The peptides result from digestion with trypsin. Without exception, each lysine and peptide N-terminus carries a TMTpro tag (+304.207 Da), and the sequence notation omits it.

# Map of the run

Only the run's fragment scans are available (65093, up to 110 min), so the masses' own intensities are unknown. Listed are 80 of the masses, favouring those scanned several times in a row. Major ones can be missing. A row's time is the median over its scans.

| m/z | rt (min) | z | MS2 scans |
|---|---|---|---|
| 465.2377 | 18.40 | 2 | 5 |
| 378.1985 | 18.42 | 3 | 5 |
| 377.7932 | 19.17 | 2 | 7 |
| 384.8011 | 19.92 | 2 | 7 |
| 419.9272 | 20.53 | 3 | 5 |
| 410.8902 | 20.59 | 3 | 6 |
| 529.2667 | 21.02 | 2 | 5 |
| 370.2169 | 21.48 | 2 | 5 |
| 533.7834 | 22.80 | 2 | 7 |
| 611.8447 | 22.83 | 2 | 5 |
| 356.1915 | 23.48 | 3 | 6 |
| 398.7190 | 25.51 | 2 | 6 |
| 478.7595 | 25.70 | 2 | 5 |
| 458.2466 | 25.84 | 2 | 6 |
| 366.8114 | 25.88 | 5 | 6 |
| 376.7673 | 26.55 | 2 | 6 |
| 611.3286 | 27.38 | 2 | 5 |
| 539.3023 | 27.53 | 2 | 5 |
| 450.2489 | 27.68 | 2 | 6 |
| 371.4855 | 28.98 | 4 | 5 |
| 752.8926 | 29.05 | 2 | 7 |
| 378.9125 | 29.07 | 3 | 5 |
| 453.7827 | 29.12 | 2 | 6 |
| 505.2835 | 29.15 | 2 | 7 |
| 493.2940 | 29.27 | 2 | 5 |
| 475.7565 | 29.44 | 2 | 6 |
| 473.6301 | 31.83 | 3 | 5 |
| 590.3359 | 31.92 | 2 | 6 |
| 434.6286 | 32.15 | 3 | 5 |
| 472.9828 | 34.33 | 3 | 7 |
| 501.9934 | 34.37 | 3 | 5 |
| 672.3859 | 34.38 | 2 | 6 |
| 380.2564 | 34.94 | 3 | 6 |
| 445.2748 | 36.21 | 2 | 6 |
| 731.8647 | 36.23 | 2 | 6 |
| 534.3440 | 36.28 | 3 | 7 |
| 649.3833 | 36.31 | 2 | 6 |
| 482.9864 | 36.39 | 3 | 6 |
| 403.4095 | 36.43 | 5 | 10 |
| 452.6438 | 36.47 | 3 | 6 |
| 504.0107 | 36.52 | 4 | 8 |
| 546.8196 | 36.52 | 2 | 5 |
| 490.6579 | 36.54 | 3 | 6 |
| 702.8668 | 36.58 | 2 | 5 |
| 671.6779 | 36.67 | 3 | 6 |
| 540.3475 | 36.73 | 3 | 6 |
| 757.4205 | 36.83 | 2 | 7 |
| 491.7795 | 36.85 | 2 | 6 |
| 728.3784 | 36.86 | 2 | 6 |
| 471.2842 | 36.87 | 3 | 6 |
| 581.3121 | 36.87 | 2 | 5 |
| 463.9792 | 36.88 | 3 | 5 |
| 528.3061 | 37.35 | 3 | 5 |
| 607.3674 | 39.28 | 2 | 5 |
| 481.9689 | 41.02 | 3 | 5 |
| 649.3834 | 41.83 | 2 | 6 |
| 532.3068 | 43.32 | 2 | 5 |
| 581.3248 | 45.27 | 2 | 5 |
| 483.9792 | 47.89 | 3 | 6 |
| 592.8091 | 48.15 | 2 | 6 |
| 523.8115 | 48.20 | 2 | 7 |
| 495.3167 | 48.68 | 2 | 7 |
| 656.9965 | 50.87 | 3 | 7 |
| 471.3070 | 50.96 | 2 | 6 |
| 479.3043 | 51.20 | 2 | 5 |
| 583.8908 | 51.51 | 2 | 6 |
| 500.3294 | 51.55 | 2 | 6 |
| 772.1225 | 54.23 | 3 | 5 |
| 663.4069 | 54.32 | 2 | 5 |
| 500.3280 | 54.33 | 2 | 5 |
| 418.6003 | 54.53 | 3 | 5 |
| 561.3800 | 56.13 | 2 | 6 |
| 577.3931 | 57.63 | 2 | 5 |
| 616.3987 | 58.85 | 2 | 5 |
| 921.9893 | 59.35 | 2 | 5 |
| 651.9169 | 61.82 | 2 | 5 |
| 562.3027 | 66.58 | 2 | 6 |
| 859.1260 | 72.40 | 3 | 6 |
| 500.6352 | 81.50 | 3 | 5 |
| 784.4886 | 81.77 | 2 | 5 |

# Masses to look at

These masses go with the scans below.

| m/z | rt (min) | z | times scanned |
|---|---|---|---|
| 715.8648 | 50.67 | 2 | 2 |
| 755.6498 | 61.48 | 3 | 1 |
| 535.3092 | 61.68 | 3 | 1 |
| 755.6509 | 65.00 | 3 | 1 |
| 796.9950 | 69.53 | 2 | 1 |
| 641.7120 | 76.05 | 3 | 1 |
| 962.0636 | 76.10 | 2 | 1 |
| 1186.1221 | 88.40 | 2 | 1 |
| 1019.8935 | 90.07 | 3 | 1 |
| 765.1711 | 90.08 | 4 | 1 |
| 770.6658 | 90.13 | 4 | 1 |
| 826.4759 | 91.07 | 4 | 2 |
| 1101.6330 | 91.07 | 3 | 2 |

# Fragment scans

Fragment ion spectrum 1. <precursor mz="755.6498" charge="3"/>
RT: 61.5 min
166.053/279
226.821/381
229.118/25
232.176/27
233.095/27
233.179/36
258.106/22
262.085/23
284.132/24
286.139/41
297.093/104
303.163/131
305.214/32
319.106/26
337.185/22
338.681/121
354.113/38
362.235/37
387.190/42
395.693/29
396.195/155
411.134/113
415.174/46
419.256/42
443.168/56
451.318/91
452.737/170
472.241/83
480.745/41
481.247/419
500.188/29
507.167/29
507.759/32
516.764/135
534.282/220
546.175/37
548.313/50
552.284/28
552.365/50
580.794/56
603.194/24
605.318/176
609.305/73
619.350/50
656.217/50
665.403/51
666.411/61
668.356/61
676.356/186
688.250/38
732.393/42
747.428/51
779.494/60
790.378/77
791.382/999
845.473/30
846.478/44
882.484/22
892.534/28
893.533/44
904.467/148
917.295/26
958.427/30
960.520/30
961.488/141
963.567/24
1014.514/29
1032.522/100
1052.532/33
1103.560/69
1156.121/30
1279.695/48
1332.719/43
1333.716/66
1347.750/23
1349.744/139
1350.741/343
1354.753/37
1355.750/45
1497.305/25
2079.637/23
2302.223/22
Peak identities: y1 (166.053), y2-64 (233.095), internal DAA (258.106), internal GGM(ox) (262.085), internal DLG (286.139), y2 (297.093), cleaved tag (305.214), internal GGM(ox)G (319.106), y3 (354.113), y4 (411.134), b1 (419.256), b2 (534.282), b3 (605.318), y7 (656.217), b4 (676.356), b5 (791.382), b6 (904.467), y10 (917.295), b7 (961.488), b8-18 (1014.514), b8 (1032.522), b9 (1103.560)
Shortlist:
* NDAADLGAAGGMGGM(ox)GGMGGMM(ox) (confidence 75%)
* NDAADLGAAGGMGGM(ox)GGMGGM(ox)M (confidence 10%)
* NDAADLGAAGGM(ox)GGMGGMGGMM(ox) (confidence 10%)
Positional isomers that this scan does not fully resolve.
Probably mixed in: GWANLNTK [z=2] - y1 (451.318), b2 (548.313), y2 (552.365), b3 (619.350), y3 (666.411), y4 (779.494), b5 (846.478), y5 (893.533), b6 (960.520)

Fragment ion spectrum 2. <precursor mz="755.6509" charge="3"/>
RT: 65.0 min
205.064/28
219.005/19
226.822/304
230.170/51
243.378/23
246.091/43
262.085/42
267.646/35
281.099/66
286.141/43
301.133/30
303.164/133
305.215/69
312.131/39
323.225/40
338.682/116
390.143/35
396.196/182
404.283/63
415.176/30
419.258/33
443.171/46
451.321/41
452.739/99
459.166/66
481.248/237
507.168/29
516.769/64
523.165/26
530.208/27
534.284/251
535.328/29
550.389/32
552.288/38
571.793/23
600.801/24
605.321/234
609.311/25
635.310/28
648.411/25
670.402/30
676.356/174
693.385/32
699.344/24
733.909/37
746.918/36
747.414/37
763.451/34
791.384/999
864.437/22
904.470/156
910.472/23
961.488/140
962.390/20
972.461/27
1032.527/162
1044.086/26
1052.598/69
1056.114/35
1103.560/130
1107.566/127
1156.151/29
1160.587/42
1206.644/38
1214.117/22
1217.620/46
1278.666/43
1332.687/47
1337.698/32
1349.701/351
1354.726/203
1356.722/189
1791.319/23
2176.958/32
Peak identities: internal GGM (246.091), internal GGM(ox) (262.085), y2 (281.099), internal DLG (286.141), cleaved tag (305.215), b1 (419.258), b2 (534.284), b3 (605.321), b4 (676.356), b5 (791.384), b6 (904.470), b7 (961.488), b8 (1032.527), b9 (1103.560), b10 (1160.587)
Shortlist:
* NDAADLGAAGGM(ox)GGM(ox)GGMGGMM (confidence 30%)
* NDAADLGAAGGM(ox)GGMGGM(ox)GGMM (confidence 30%)
* NDAADLGAAGGMGGM(ox)GGM(ox)GGMM (confidence 25%)
Positional isomers that this scan does not fully resolve.

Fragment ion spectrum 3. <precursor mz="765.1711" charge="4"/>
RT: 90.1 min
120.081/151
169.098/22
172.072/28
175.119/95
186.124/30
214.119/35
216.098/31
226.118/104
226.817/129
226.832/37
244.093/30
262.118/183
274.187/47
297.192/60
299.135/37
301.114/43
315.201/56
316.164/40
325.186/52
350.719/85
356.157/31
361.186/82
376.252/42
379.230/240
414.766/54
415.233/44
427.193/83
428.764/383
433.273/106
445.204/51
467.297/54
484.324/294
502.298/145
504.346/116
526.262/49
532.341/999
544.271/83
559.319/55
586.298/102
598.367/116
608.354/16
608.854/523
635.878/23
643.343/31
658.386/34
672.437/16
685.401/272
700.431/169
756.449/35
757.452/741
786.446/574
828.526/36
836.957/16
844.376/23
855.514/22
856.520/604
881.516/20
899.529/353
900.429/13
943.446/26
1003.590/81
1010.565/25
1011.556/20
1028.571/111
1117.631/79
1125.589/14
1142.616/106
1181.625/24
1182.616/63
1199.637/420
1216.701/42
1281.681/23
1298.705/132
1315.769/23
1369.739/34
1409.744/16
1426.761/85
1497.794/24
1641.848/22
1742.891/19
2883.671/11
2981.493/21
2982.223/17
Peak identities: immonium F (120.081), internal PA (169.098), internal GN (172.072), y1 (175.119), internal NV-28 (186.124), internal NV (214.119), internal GSA (216.098), internal PAG (226.118), internal NE (244.093), internal FN (262.118), y2 (274.187), internal SNP (299.135), internal GNE (301.114), internal NPL (325.186), internal VFN (361.186), b1 (376.252), b2 (433.273), y4-17 (467.297), y4 (484.324), a3 (504.346), b3 (532.341), internal PAGVFN (586.298), y5 (598.367), a5 (672.437), y6 (685.401), b5 (700.431), b6 (757.452), y7 (786.446), a7 (828.526), b7 (856.520), y8-18 (881.516), y8 (899.529), b8 (1003.590), y9-18 (1010.565), y9 (1028.571), b9 (1117.631), y10-17 (1125.589), y10 (1142.616), y11-18 (1181.625), y11-17 (1182.616), y11 (1199.637), b10 (1216.701), y12-17 (1281.681), y12 (1298.705), b11 (1315.769), y13 (1369.739), y14-17 (1409.744), y14 (1426.761), y15 (1497.794), y17 (1641.848), y18 (1742.891)
Shortlist:
* AGVPAGVFNVVTGSAGAVGNELTSNPLVR (confidence 99%)

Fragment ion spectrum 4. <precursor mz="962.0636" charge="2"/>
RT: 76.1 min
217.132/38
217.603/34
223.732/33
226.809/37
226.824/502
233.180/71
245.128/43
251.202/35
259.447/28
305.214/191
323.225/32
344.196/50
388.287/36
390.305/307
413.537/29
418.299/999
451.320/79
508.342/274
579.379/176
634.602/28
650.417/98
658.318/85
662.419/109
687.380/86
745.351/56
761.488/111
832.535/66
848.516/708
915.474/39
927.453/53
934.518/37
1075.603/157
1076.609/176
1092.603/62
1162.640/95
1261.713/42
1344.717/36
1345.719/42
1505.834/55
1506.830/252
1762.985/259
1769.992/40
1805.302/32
Peak identities: internal PF-28 (217.132), internal PF (245.128), cleaved tag (305.214), internal PFV (344.196), a1 (390.305), b1 (418.299), y1 (451.320), y2 (508.342), y3 (579.379), y4 (650.417), internal PFVAQD (658.318), b3 (662.419), b4 (761.488), y6 (848.516), b7 (1075.603), b7 13C (1076.609), y9 (1162.640), y10 (1261.713), y12 (1505.834)
Shortlist:
* LPFVAQDPTAAGK (confidence 99%)

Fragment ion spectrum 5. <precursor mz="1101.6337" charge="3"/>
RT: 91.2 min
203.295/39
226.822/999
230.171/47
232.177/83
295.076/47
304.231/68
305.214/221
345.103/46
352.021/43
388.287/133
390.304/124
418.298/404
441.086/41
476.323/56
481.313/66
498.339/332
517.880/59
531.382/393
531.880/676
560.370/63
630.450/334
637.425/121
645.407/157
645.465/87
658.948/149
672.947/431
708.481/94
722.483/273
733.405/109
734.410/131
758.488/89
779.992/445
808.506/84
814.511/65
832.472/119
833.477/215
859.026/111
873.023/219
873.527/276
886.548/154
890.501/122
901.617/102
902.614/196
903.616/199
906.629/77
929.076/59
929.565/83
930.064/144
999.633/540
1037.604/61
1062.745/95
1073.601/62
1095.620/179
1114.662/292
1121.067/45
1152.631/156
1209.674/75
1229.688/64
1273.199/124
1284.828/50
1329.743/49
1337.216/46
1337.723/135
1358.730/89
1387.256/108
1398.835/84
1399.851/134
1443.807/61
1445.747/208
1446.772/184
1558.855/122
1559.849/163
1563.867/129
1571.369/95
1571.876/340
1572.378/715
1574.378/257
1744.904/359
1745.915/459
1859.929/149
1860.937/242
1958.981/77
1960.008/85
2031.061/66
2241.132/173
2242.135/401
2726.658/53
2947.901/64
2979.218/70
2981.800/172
Peak identities: cleaved tag (305.214), a1 (390.304), b1 (418.298), y4-17 (481.313), y4 (498.339), b2 (531.382), b4^2+ (531.880), b3 (630.450), b6^2+ (637.425), y5 (645.407), internal IVK (645.465), b7^2+ (672.947), b8^2+ (722.483), y6 (758.488), b9^2+ (779.992), b10^2+ (808.506), b11^2+ (873.023), b11^2+ 13C (873.527), y7 (886.548), b12^2+ (929.565), b12^2+ 13C (930.064), y8 (999.633), b14^2+ (1037.604), b4 (1062.745), precursor-18^3+ (1095.620), y9 (1114.662), y20^2+ (1121.067), b16^2+ (1152.631), y10 (1229.688), b18^2+ (1273.199), b19^2+ (1329.743), y21^2+ (1337.216), y21^2+ 13C (1337.723), y11 (1358.730), y12 (1445.747), y13 (1558.855), y13 13C (1559.849), y15 (1744.904), y15 13C (1745.915), y16 (1859.929), y16 13C (1860.937), y17 (1958.981), y20 (2241.132), y20 13C (2242.135)
Shortlist:
* LIVKPNAVN(deam)GELSEDDIQLFPLLR (confidence 99%)

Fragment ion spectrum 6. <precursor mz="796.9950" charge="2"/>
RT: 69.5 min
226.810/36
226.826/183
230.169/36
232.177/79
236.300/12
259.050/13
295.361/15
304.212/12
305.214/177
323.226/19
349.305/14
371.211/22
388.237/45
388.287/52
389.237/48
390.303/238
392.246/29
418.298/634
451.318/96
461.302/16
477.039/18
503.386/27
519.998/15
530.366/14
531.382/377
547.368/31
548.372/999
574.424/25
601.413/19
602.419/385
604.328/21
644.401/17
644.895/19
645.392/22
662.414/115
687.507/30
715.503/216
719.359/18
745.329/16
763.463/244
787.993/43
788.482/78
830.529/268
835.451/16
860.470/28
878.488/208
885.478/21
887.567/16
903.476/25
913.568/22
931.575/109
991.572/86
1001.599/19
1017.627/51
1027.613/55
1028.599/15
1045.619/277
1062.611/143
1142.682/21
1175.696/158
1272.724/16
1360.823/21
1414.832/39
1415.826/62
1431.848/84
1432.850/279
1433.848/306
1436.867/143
Peak identities: cleaved tag (305.214), a1 (390.303), b1 (418.298), y1 (451.318), a2 (503.386), b2 (531.382), y2 (548.372), a3 (574.424), b3 (602.419), y3-18 (644.401), y3-17 (645.392), y3 (662.414), a4 (687.507), b4 (715.503), y4 (763.463), precursor-18^2+ (787.993), precursor-17^2+ (788.482), b5 (830.529), y5-18 (860.470), y5 (878.488), b6-18 (913.568), b6 (931.575), y6 (991.572), a7 (1017.627), b7-18 (1027.613), b7-17 (1028.599), b7 (1045.619), y7 (1062.611), b8 (1142.682), y8 (1175.696)
Shortlist:
* IIAIDTNPK (confidence 99%)

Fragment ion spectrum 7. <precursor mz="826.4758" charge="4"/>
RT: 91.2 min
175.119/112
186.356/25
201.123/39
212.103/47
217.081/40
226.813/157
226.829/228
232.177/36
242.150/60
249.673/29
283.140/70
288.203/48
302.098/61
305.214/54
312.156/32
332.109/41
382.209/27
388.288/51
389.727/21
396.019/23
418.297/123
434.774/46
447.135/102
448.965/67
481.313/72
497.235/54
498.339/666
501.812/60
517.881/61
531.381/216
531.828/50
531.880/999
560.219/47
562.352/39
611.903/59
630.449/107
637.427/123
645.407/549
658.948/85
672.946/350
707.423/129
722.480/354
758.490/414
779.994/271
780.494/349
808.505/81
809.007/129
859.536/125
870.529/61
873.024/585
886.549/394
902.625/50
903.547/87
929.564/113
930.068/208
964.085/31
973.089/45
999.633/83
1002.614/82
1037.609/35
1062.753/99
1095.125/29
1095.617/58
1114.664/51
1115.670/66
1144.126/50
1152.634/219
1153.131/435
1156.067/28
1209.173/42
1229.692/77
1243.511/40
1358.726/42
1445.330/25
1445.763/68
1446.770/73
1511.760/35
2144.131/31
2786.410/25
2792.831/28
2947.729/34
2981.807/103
The same neutral mass as scan 5, at another charge and at about the same time. The peaks in common include scan 5's y5, y6, y7, y8, y9, y10, y11 and y12.
Peak identities: y1 (175.119), internal LS (201.123), internal PN (212.103), internal SE (217.081), internal IQ (242.150), y4^2+ (249.673), internal PNA (283.140), y2 (288.203), internal N(deam)GE (302.098), cleaved tag (305.214), internal SED (332.109), internal PNAV (382.209), b1 (418.297), internal SEDD (447.135), y4-17 (481.313), internal PNAVN(deam) (497.235), y4 (498.339), b2 (531.381), b4^2+ (531.880), b3 (630.449), b6^2+ (637.427), y5 (645.407), b7^2+ (672.946), b8^2+ (722.480), y6 (758.490), b9^2+ (779.994), b9^2+ 13C (780.494), b10^2+ (808.505), b10^2+ 13C (809.007), b11^2+ (873.024), y7 (886.549), b12^2+ (929.564), b12^2+ 13C (930.068), b13-18^2+ (964.085), b13^2+ (973.089), y8 (999.633), b14^2+ (1037.609), b4 (1062.753), b15^2+ (1095.125), y9 (1114.664), y9 13C (1115.670), b16-17^2+ (1144.126), b16^2+ (1152.634), b16^2+ 13C (1153.131), b17^2+ (1209.173), y10 (1229.692), y11 (1358.726), y12 (1445.763), y12 13C (1446.770)
Shortlist:
* LIVKPNAVN(deam)GELSEDDIQLFPLLR (confidence 99%)

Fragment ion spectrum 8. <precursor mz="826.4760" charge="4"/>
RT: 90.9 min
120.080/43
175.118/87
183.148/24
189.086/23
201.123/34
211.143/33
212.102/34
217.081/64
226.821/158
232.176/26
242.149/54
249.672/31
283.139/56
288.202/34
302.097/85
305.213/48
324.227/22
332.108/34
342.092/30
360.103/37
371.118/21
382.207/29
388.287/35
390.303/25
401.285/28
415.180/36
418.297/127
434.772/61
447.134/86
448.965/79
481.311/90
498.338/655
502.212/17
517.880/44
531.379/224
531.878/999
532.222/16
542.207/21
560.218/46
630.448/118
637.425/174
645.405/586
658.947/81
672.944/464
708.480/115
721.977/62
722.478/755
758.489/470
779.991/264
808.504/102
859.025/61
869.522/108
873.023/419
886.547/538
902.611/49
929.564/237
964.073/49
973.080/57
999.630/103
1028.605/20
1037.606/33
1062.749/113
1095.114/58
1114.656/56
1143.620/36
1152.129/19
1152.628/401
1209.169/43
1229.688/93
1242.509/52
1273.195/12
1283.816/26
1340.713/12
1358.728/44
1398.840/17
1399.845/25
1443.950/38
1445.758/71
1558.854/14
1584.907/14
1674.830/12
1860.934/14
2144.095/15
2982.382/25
Same precursor as scan 7 and at about the same time. Shared peaks include scan 7's y5, y6, y7, y8, y9, y10, y11 and y12.
Peak identities: immonium F (120.080), y1 (175.118), internal PL-28 (183.148), internal SE-28 (189.086), internal LS (201.123), internal PL (211.143), internal PN (212.102), internal SE (217.081), internal IQ (242.149), y4^2+ (249.672), internal PNA (283.139), y2 (288.202), internal N(deam)GE (302.097), cleaved tag (305.213), internal PLL (324.227), internal SED (332.108), internal EDD-18 (342.092), internal EDD (360.103), internal PNAV (382.207), a1 (390.303), y3 (401.285), internal N(deam)GEL (415.180), b1 (418.297), internal SEDD (447.134), y4-17 (481.311), y4 (498.338), b2 (531.379), b4^2+ (531.878), b3 (630.448), b6^2+ (637.425), y5 (645.405), b7^2+ (672.944), b8^2+ (722.478), y6 (758.489), b9^2+ (779.991), b10^2+ (808.504), y7-17 (869.522), b11^2+ (873.023), y7 (886.547), b12^2+ (929.564), b13-18^2+ (964.073), b13^2+ (973.080), y8 (999.630), b14-18^2+ (1028.605), b14^2+ (1037.606), b4 (1062.749), b15^2+ (1095.114), y9 (1114.656), b16-18^2+ (1143.620), b16^2+ (1152.628), b17^2+ (1209.169), y10 (1229.688), b18^2+ (1273.195), y11-18 (1340.713), y11 (1358.728), b8 (1443.950), y12 (1445.758), y13 (1558.854), y19 (2144.095)
Shortlist:
* LIVKPNAVN(deam)GELSEDDIQLFPLLR (confidence 99%)

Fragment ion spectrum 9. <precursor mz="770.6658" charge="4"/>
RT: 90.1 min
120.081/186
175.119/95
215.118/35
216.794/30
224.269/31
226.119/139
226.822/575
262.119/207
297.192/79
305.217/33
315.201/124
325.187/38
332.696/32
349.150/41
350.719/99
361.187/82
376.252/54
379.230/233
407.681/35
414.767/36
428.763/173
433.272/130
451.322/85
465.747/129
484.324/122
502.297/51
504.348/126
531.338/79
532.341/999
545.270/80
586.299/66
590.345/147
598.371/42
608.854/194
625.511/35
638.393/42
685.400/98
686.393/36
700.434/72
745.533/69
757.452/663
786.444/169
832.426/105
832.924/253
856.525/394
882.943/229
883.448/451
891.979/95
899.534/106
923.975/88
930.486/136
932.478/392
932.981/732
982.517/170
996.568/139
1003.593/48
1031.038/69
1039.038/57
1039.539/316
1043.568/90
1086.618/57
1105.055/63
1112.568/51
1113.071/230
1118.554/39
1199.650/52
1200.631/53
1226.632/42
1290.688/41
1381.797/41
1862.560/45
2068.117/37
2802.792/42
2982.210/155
Relative to scan 3, the neutral mass is about 21.98 Da heavier. Shared peaks include that scan's b7, b8, y1, y4, y5, y6, y7 and y8.
Peak identities: immonium F (120.081), y1 (175.119), internal PAG (226.119), cleaved tag (305.217), internal NPL (325.187), internal VFN (361.187), b1 (376.252), b2 (433.272), y4 (484.324), a3 (504.348), b3 (532.341), internal PAGVFN (586.299), y5 (598.371), y6 (685.400), b5 (700.434), b6 (757.452), y7 (786.444), y17^2+ (832.426), b7 (856.525), y18^2+ (882.943), y18^2+ 13C (883.448), y8 (899.534), y19-17^2+ (923.975), y19^2+ (932.478), y19^2+ 13C (932.981), b8 (1003.593), y21^2+ (1039.038), y22^2+ (1112.568)
Shortlist:
* AGVPAGVFNVVTGSAGAVGNELTSNPLVR + a sodium ion in place of a proton (+21.982 Da) (site open) (confidence 90%)

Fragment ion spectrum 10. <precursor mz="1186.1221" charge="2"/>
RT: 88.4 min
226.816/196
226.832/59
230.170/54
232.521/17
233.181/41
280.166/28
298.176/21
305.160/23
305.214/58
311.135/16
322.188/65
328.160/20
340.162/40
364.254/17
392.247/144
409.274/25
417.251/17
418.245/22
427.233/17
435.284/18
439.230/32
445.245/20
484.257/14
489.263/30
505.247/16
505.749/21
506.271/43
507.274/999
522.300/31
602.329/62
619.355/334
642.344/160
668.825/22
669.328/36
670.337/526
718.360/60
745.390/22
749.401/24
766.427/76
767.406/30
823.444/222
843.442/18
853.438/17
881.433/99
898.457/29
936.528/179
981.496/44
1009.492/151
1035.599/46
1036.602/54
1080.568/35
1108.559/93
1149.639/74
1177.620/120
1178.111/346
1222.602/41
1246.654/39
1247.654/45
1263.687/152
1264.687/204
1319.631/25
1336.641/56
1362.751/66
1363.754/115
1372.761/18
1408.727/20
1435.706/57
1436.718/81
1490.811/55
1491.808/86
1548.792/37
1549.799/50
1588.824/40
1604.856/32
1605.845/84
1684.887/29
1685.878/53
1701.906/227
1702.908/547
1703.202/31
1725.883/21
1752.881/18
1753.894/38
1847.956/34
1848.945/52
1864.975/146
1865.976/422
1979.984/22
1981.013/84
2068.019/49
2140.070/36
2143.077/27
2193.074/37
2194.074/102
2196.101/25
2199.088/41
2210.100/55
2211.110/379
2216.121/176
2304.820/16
Peak identities: internal PSI-18 (280.166), internal PSI (298.176), y2-17 (305.160), cleaved tag (305.214), y2 (322.188), internal VNN (328.160), internal PNQ (340.162), a1 (364.254), b1 (392.247), internal VLGF (417.251), y3-17 (418.245), internal VNNV (427.233), internal PNQV (439.230), internal FPSI (445.245), b2-18 (489.263), b2 (507.274), y4 (522.300), y5-17 (602.329), y5 (619.355), a3 (642.344), b3 (670.337), y6-17 (749.401), y6 (766.427), y7 (823.444), a5 (853.438), b5 (881.433), y8 (936.528), y17-18^2+ (981.496), b6 (1009.492), y9 (1035.599), y9 13C (1036.602), a7 (1080.568), b7 (1108.559), y10 (1149.639), precursor-17^2+ (1177.620), b8 (1222.602), y11-17 (1246.654), y11-17 13C (1247.654), y11 (1263.687), y11 13C (1264.687), b9-17 (1319.631), b9 (1336.641), y12 (1362.751), b10 (1435.706), b10 13C (1436.718), y13 (1490.811), y13 13C (1491.808), b11 (1548.792), b11 13C (1549.799), y14 (1604.856), y15-17 (1684.887), y15-17 13C (1685.878), y15 (1701.906), b13 (1752.881), y16-17 (1847.956), y16-17 13C (1848.945), y16 (1864.975), y17 (1979.984)
Shortlist:
* SDYPNQVNNVLGFPSIFR (confidence 99%)

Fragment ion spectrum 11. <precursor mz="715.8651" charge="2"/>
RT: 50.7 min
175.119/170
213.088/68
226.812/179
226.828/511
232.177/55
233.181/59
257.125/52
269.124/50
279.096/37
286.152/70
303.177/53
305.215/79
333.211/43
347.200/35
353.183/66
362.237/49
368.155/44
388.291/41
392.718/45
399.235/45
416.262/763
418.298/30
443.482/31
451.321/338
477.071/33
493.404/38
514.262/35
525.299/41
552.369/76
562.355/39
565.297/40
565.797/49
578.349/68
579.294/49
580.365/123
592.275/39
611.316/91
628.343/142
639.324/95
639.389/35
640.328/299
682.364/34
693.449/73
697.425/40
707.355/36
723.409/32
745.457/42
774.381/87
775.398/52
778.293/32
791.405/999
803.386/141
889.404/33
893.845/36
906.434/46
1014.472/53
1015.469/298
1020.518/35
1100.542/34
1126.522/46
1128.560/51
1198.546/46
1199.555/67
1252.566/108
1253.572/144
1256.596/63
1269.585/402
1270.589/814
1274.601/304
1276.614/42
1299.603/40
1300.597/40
Peak identities: y1 (175.119), internal PD (213.088), internal YD (279.096), y2-17 (286.152), y2 (303.177), cleaved tag (305.215), b1 (362.237), y3-17 (399.235), y3 (416.262), y4-17 (514.262), b2 (525.299), y5-17 (611.316), y5 (628.343), b3 (640.328), precursor-17^2+ (707.355), y6-17 (774.381), a4 (775.398), y6 (791.405), b4 (803.386), y7-17 (889.404), y7 (906.434), b6 (1015.469), b7 (1128.560), b8 (1256.596)
Shortlist:
* GYDYPDIQR (confidence 99%)

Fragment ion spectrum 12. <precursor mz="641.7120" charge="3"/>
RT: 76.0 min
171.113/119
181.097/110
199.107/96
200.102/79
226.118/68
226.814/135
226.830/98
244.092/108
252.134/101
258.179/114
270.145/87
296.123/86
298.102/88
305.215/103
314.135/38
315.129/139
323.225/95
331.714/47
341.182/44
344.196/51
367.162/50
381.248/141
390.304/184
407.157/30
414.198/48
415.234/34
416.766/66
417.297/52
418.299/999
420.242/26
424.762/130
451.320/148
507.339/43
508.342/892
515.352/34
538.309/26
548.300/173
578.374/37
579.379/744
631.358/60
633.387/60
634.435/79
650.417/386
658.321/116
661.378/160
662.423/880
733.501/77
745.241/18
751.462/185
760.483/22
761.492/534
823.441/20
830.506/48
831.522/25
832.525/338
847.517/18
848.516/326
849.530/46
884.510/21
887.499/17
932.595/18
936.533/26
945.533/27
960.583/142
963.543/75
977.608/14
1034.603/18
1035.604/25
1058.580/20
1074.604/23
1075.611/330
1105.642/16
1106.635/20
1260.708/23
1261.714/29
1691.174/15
The same neutral mass as scan 4, in a different charge state and at about the same time. Recurring here: that scan's b4, b7, y1, y2, y3, y4, y6 and y10.
Peak identities: internal VA (171.113), internal PT-18 (181.097), internal PT (199.107), internal AQ (200.102), internal QD (244.092), internal PTA-18 (252.134), internal PTA (270.145), internal DPT-18 (296.123), cleaved tag (305.215), internal DPT (314.135), internal AQD (315.129), internal PTAA (341.182), internal PFV (344.196), a1 (390.304), internal VAQD (414.198), internal PFVA (415.234), b1 (418.299), y6^2+ (424.762), y1 (451.320), y2 (508.342), b2 (515.352), y3 (579.379), y10^2+ (631.358), y4-17 (633.387), y4 (650.417), internal PFVAQD (658.321), b3 (662.423), y5 (751.462), b4 (761.492), y6-18 (830.506), b5 (832.525), y6 (848.516), a6 (932.595), y7-18 (945.533), b6 (960.583), y7 (963.543), b7-17 (1058.580), b7 (1075.611), y10 (1261.714)
Shortlist:
* LPFVAQDPTAAGK (confidence 99%)

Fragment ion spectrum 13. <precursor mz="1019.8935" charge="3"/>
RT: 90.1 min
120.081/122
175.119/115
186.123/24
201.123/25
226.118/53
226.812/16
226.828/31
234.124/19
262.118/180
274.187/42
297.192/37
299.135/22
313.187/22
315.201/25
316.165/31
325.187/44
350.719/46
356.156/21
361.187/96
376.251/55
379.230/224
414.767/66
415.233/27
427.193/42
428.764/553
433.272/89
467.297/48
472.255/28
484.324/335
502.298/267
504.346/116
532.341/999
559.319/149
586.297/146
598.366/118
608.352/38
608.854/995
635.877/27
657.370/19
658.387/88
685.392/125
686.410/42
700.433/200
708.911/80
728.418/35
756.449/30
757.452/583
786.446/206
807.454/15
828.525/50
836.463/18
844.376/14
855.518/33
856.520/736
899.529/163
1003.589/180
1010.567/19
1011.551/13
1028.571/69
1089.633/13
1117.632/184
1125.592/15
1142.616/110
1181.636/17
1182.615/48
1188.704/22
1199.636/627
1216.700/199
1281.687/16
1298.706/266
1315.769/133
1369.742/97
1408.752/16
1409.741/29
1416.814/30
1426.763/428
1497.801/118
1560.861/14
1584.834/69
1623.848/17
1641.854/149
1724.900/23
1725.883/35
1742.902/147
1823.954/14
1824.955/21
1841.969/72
The same neutral mass as scan 3, in a different charge state and at about the same time. The peaks in common include scan 3's y10, y11, y12, y13, y14, y15, y17 and y18.
Peak identities: immonium F (120.081), y1 (175.119), internal VT (201.123), internal PAG (226.118), internal FN-28 (234.124), internal FN (262.118), y2 (274.187), internal SNP (299.135), internal NVV (313.187), internal NPL (325.187), internal VFN (361.187), b1 (376.251), b2 (433.272), y4-17 (467.297), internal PAGVF (472.255), y4 (484.324), a3 (504.346), b3 (532.341), internal PAGVFN (586.297), y5 (598.366), y6 (685.392), b5 (700.433), b6 (757.452), y7 (786.446), a7 (828.525), b7 (856.520), y8 (899.529), b8 (1003.589), y9-18 (1010.567), y9-17 (1011.551), y9 (1028.571), a9 (1089.633), b9 (1117.632), y10-17 (1125.592), y10 (1142.616), y11-18 (1181.636), y11-17 (1182.615), a10 (1188.704), y11 (1199.636), b10 (1216.700), y12-17 (1281.687), y12 (1298.706), b11 (1315.769), y13 (1369.742), y14-18 (1408.752), y14-17 (1409.741), b12 (1416.814), y14 (1426.763), y15 (1497.801), b14 (1560.861), y16 (1584.834), y17-18 (1623.848), y17 (1641.854), y18-18 (1724.900), y18-17 (1725.883), y18 (1742.902), y19-18 (1823.954), y19-17 (1824.955), y19 (1841.969)
Shortlist:
* AGVPAGVFNVVTGSAGAVGNELTSNPLVR (confidence 99%)

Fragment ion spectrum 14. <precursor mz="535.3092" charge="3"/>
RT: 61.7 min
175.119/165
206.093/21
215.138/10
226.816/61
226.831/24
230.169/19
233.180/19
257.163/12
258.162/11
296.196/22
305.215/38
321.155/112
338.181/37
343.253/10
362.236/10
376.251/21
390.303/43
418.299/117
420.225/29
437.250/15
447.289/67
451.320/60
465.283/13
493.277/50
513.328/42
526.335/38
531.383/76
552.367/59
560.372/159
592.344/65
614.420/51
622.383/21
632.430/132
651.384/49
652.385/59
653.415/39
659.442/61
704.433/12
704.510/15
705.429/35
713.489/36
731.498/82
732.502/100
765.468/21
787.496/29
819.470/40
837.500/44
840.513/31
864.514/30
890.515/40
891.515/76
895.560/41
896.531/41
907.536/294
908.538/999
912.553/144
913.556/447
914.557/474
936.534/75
Peak identities: cleaved tag (305.215), b1 (362.236), y1 (451.320), a2 (465.283), b2 (493.277), b3 (592.344), y3 (622.383), b4 (705.429), b5 (819.470)
Shortlist:
* GMVLNYNGK (confidence 90%)

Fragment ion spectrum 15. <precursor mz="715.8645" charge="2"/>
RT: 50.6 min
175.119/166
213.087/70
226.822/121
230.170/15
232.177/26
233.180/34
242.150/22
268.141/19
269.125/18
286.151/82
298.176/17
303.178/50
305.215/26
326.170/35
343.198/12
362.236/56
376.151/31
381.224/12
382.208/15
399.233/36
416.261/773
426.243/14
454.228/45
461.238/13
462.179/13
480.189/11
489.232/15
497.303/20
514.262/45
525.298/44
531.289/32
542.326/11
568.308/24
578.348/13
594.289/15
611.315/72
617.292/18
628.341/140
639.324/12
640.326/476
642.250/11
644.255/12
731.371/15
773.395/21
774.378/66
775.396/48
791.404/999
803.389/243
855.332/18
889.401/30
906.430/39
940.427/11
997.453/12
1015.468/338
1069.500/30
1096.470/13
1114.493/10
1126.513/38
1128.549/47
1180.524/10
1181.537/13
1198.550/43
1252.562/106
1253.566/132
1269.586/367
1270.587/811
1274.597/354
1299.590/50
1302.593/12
The same precursor as scan 11 and at about the same time. Shared peaks include that scan's b6, b7, y1, y2, y3, y5, y6 and y7.
Peak identities: y1 (175.119), internal PD (213.087), internal IQ (242.150), y2-17 (286.151), y2 (303.178), cleaved tag (305.215), internal PDI (326.170), b1 (362.236), internal DYP (376.151), y3-17 (399.233), y3 (416.261), internal PDIQ (454.228), internal YPDI (489.232), a2 (497.303), y4-17 (514.262), b2 (525.298), y4 (531.289), y5-17 (611.315), y5 (628.341), b3 (640.326), y6-18 (773.395), y6-17 (774.378), a4 (775.396), y6 (791.404), b4 (803.389), y7-17 (889.401), y7 (906.430), b6-18 (997.453), b6 (1015.468), y8 (1069.500), b7 (1128.549)
Shortlist:
* GYDYPDIQR (confidence 99%)

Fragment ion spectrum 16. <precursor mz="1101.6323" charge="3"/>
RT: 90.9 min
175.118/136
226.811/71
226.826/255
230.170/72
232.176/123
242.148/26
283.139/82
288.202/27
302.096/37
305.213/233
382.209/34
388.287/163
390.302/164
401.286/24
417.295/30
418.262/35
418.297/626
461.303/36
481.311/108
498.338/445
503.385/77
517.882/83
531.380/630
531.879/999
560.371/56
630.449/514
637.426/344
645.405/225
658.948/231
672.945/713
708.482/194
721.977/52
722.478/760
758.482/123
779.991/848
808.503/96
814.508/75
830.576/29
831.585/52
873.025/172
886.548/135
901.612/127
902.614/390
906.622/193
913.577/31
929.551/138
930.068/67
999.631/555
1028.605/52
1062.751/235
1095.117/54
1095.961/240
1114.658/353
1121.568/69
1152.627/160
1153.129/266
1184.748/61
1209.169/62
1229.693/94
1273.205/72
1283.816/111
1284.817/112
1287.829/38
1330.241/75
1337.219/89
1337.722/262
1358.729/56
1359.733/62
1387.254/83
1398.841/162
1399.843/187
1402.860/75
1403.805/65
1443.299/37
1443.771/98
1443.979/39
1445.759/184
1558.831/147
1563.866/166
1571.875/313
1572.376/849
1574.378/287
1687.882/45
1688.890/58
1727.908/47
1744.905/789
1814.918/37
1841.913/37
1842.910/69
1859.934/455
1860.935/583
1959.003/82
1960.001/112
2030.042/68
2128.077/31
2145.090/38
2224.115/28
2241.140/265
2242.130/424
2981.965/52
Same neutral mass as scan 8, in a different charge state and at about the same time. The peaks in common include scan 8's y5, y7, y8, y9, y10, y11, y12 and y13.
Peak identities: y1 (175.118), internal IQ (242.148), internal PNA (283.139), y2 (288.202), internal N(deam)GE (302.096), cleaved tag (305.213), internal PNAV (382.209), a1 (390.302), y3 (401.286), b1 (418.297), y4-17 (481.311), y4 (498.338), a2 (503.385), b2 (531.380), b4^2+ (531.879), b3 (630.449), b6^2+ (637.426), y5 (645.405), b7^2+ (672.945), b8^2+ (722.478), b9^2+ (779.991), b10^2+ (808.503), b11^2+ (873.025), y7 (886.548), y8 (999.631), b14-18^2+ (1028.605), b4 (1062.751), b15^2+ (1095.117), precursor-17^3+ (1095.961), y9 (1114.658), b16^2+ (1152.627), b16^2+ 13C (1153.129), b17^2+ (1209.169), y10 (1229.693), b18^2+ (1273.205), y21^2+ (1337.219), y21^2+ 13C (1337.722), y11 (1358.729), y11 13C (1359.733), y23^2+ (1443.299), y12 (1445.759), y13 (1558.831), y14 (1687.882), y14 13C (1688.890), y15 (1744.905), y16-18 (1841.913), y16-17 (1842.910), y16 (1859.934), y16 13C (1860.935), y17 (1959.003), y17 13C (1960.001), y18 (2030.042), y20-17 (2224.115), y20 (2241.140), y20 13C (2242.130)
Shortlist:
* LIVKPNAVN(deam)GELSEDDIQLFPLLR (confidence 99%)

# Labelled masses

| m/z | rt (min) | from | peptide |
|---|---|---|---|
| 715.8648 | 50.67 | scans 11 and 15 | GYDYPDIQR |
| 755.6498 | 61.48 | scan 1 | NDAADLGAAGGMGGM(ox)GGMGGMM(ox) (site uncertain) |
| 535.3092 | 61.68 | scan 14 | GMVLNYNGK |
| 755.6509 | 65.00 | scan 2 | NDAADLGAAGGM(ox)GGM(ox)GGMGGMM (site uncertain) |
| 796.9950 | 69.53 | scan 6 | IIAIDTNPK |
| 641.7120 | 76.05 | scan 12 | LPFVAQDPTAAGK |
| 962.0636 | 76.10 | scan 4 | LPFVAQDPTAAGK |
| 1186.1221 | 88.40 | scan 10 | SDYPNQVNNVLGFPSIFR |
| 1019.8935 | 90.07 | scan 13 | AGVPAGVFNVVTGSAGAVGNELTSNPLVR |
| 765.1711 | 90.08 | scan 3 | AGVPAGVFNVVTGSAGAVGNELTSNPLVR |
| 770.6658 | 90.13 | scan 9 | AGVPAGVFNVVTGSAGAVGNELTSNPLVR with a sodium ion in place of a proton (+21.982 Da); the site is not settled |
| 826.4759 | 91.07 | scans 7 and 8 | LIVKPNAVN(deam)GELSEDDIQLFPLLR |
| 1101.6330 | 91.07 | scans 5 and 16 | LIVKPNAVN(deam)GELSEDDIQLFPLLR |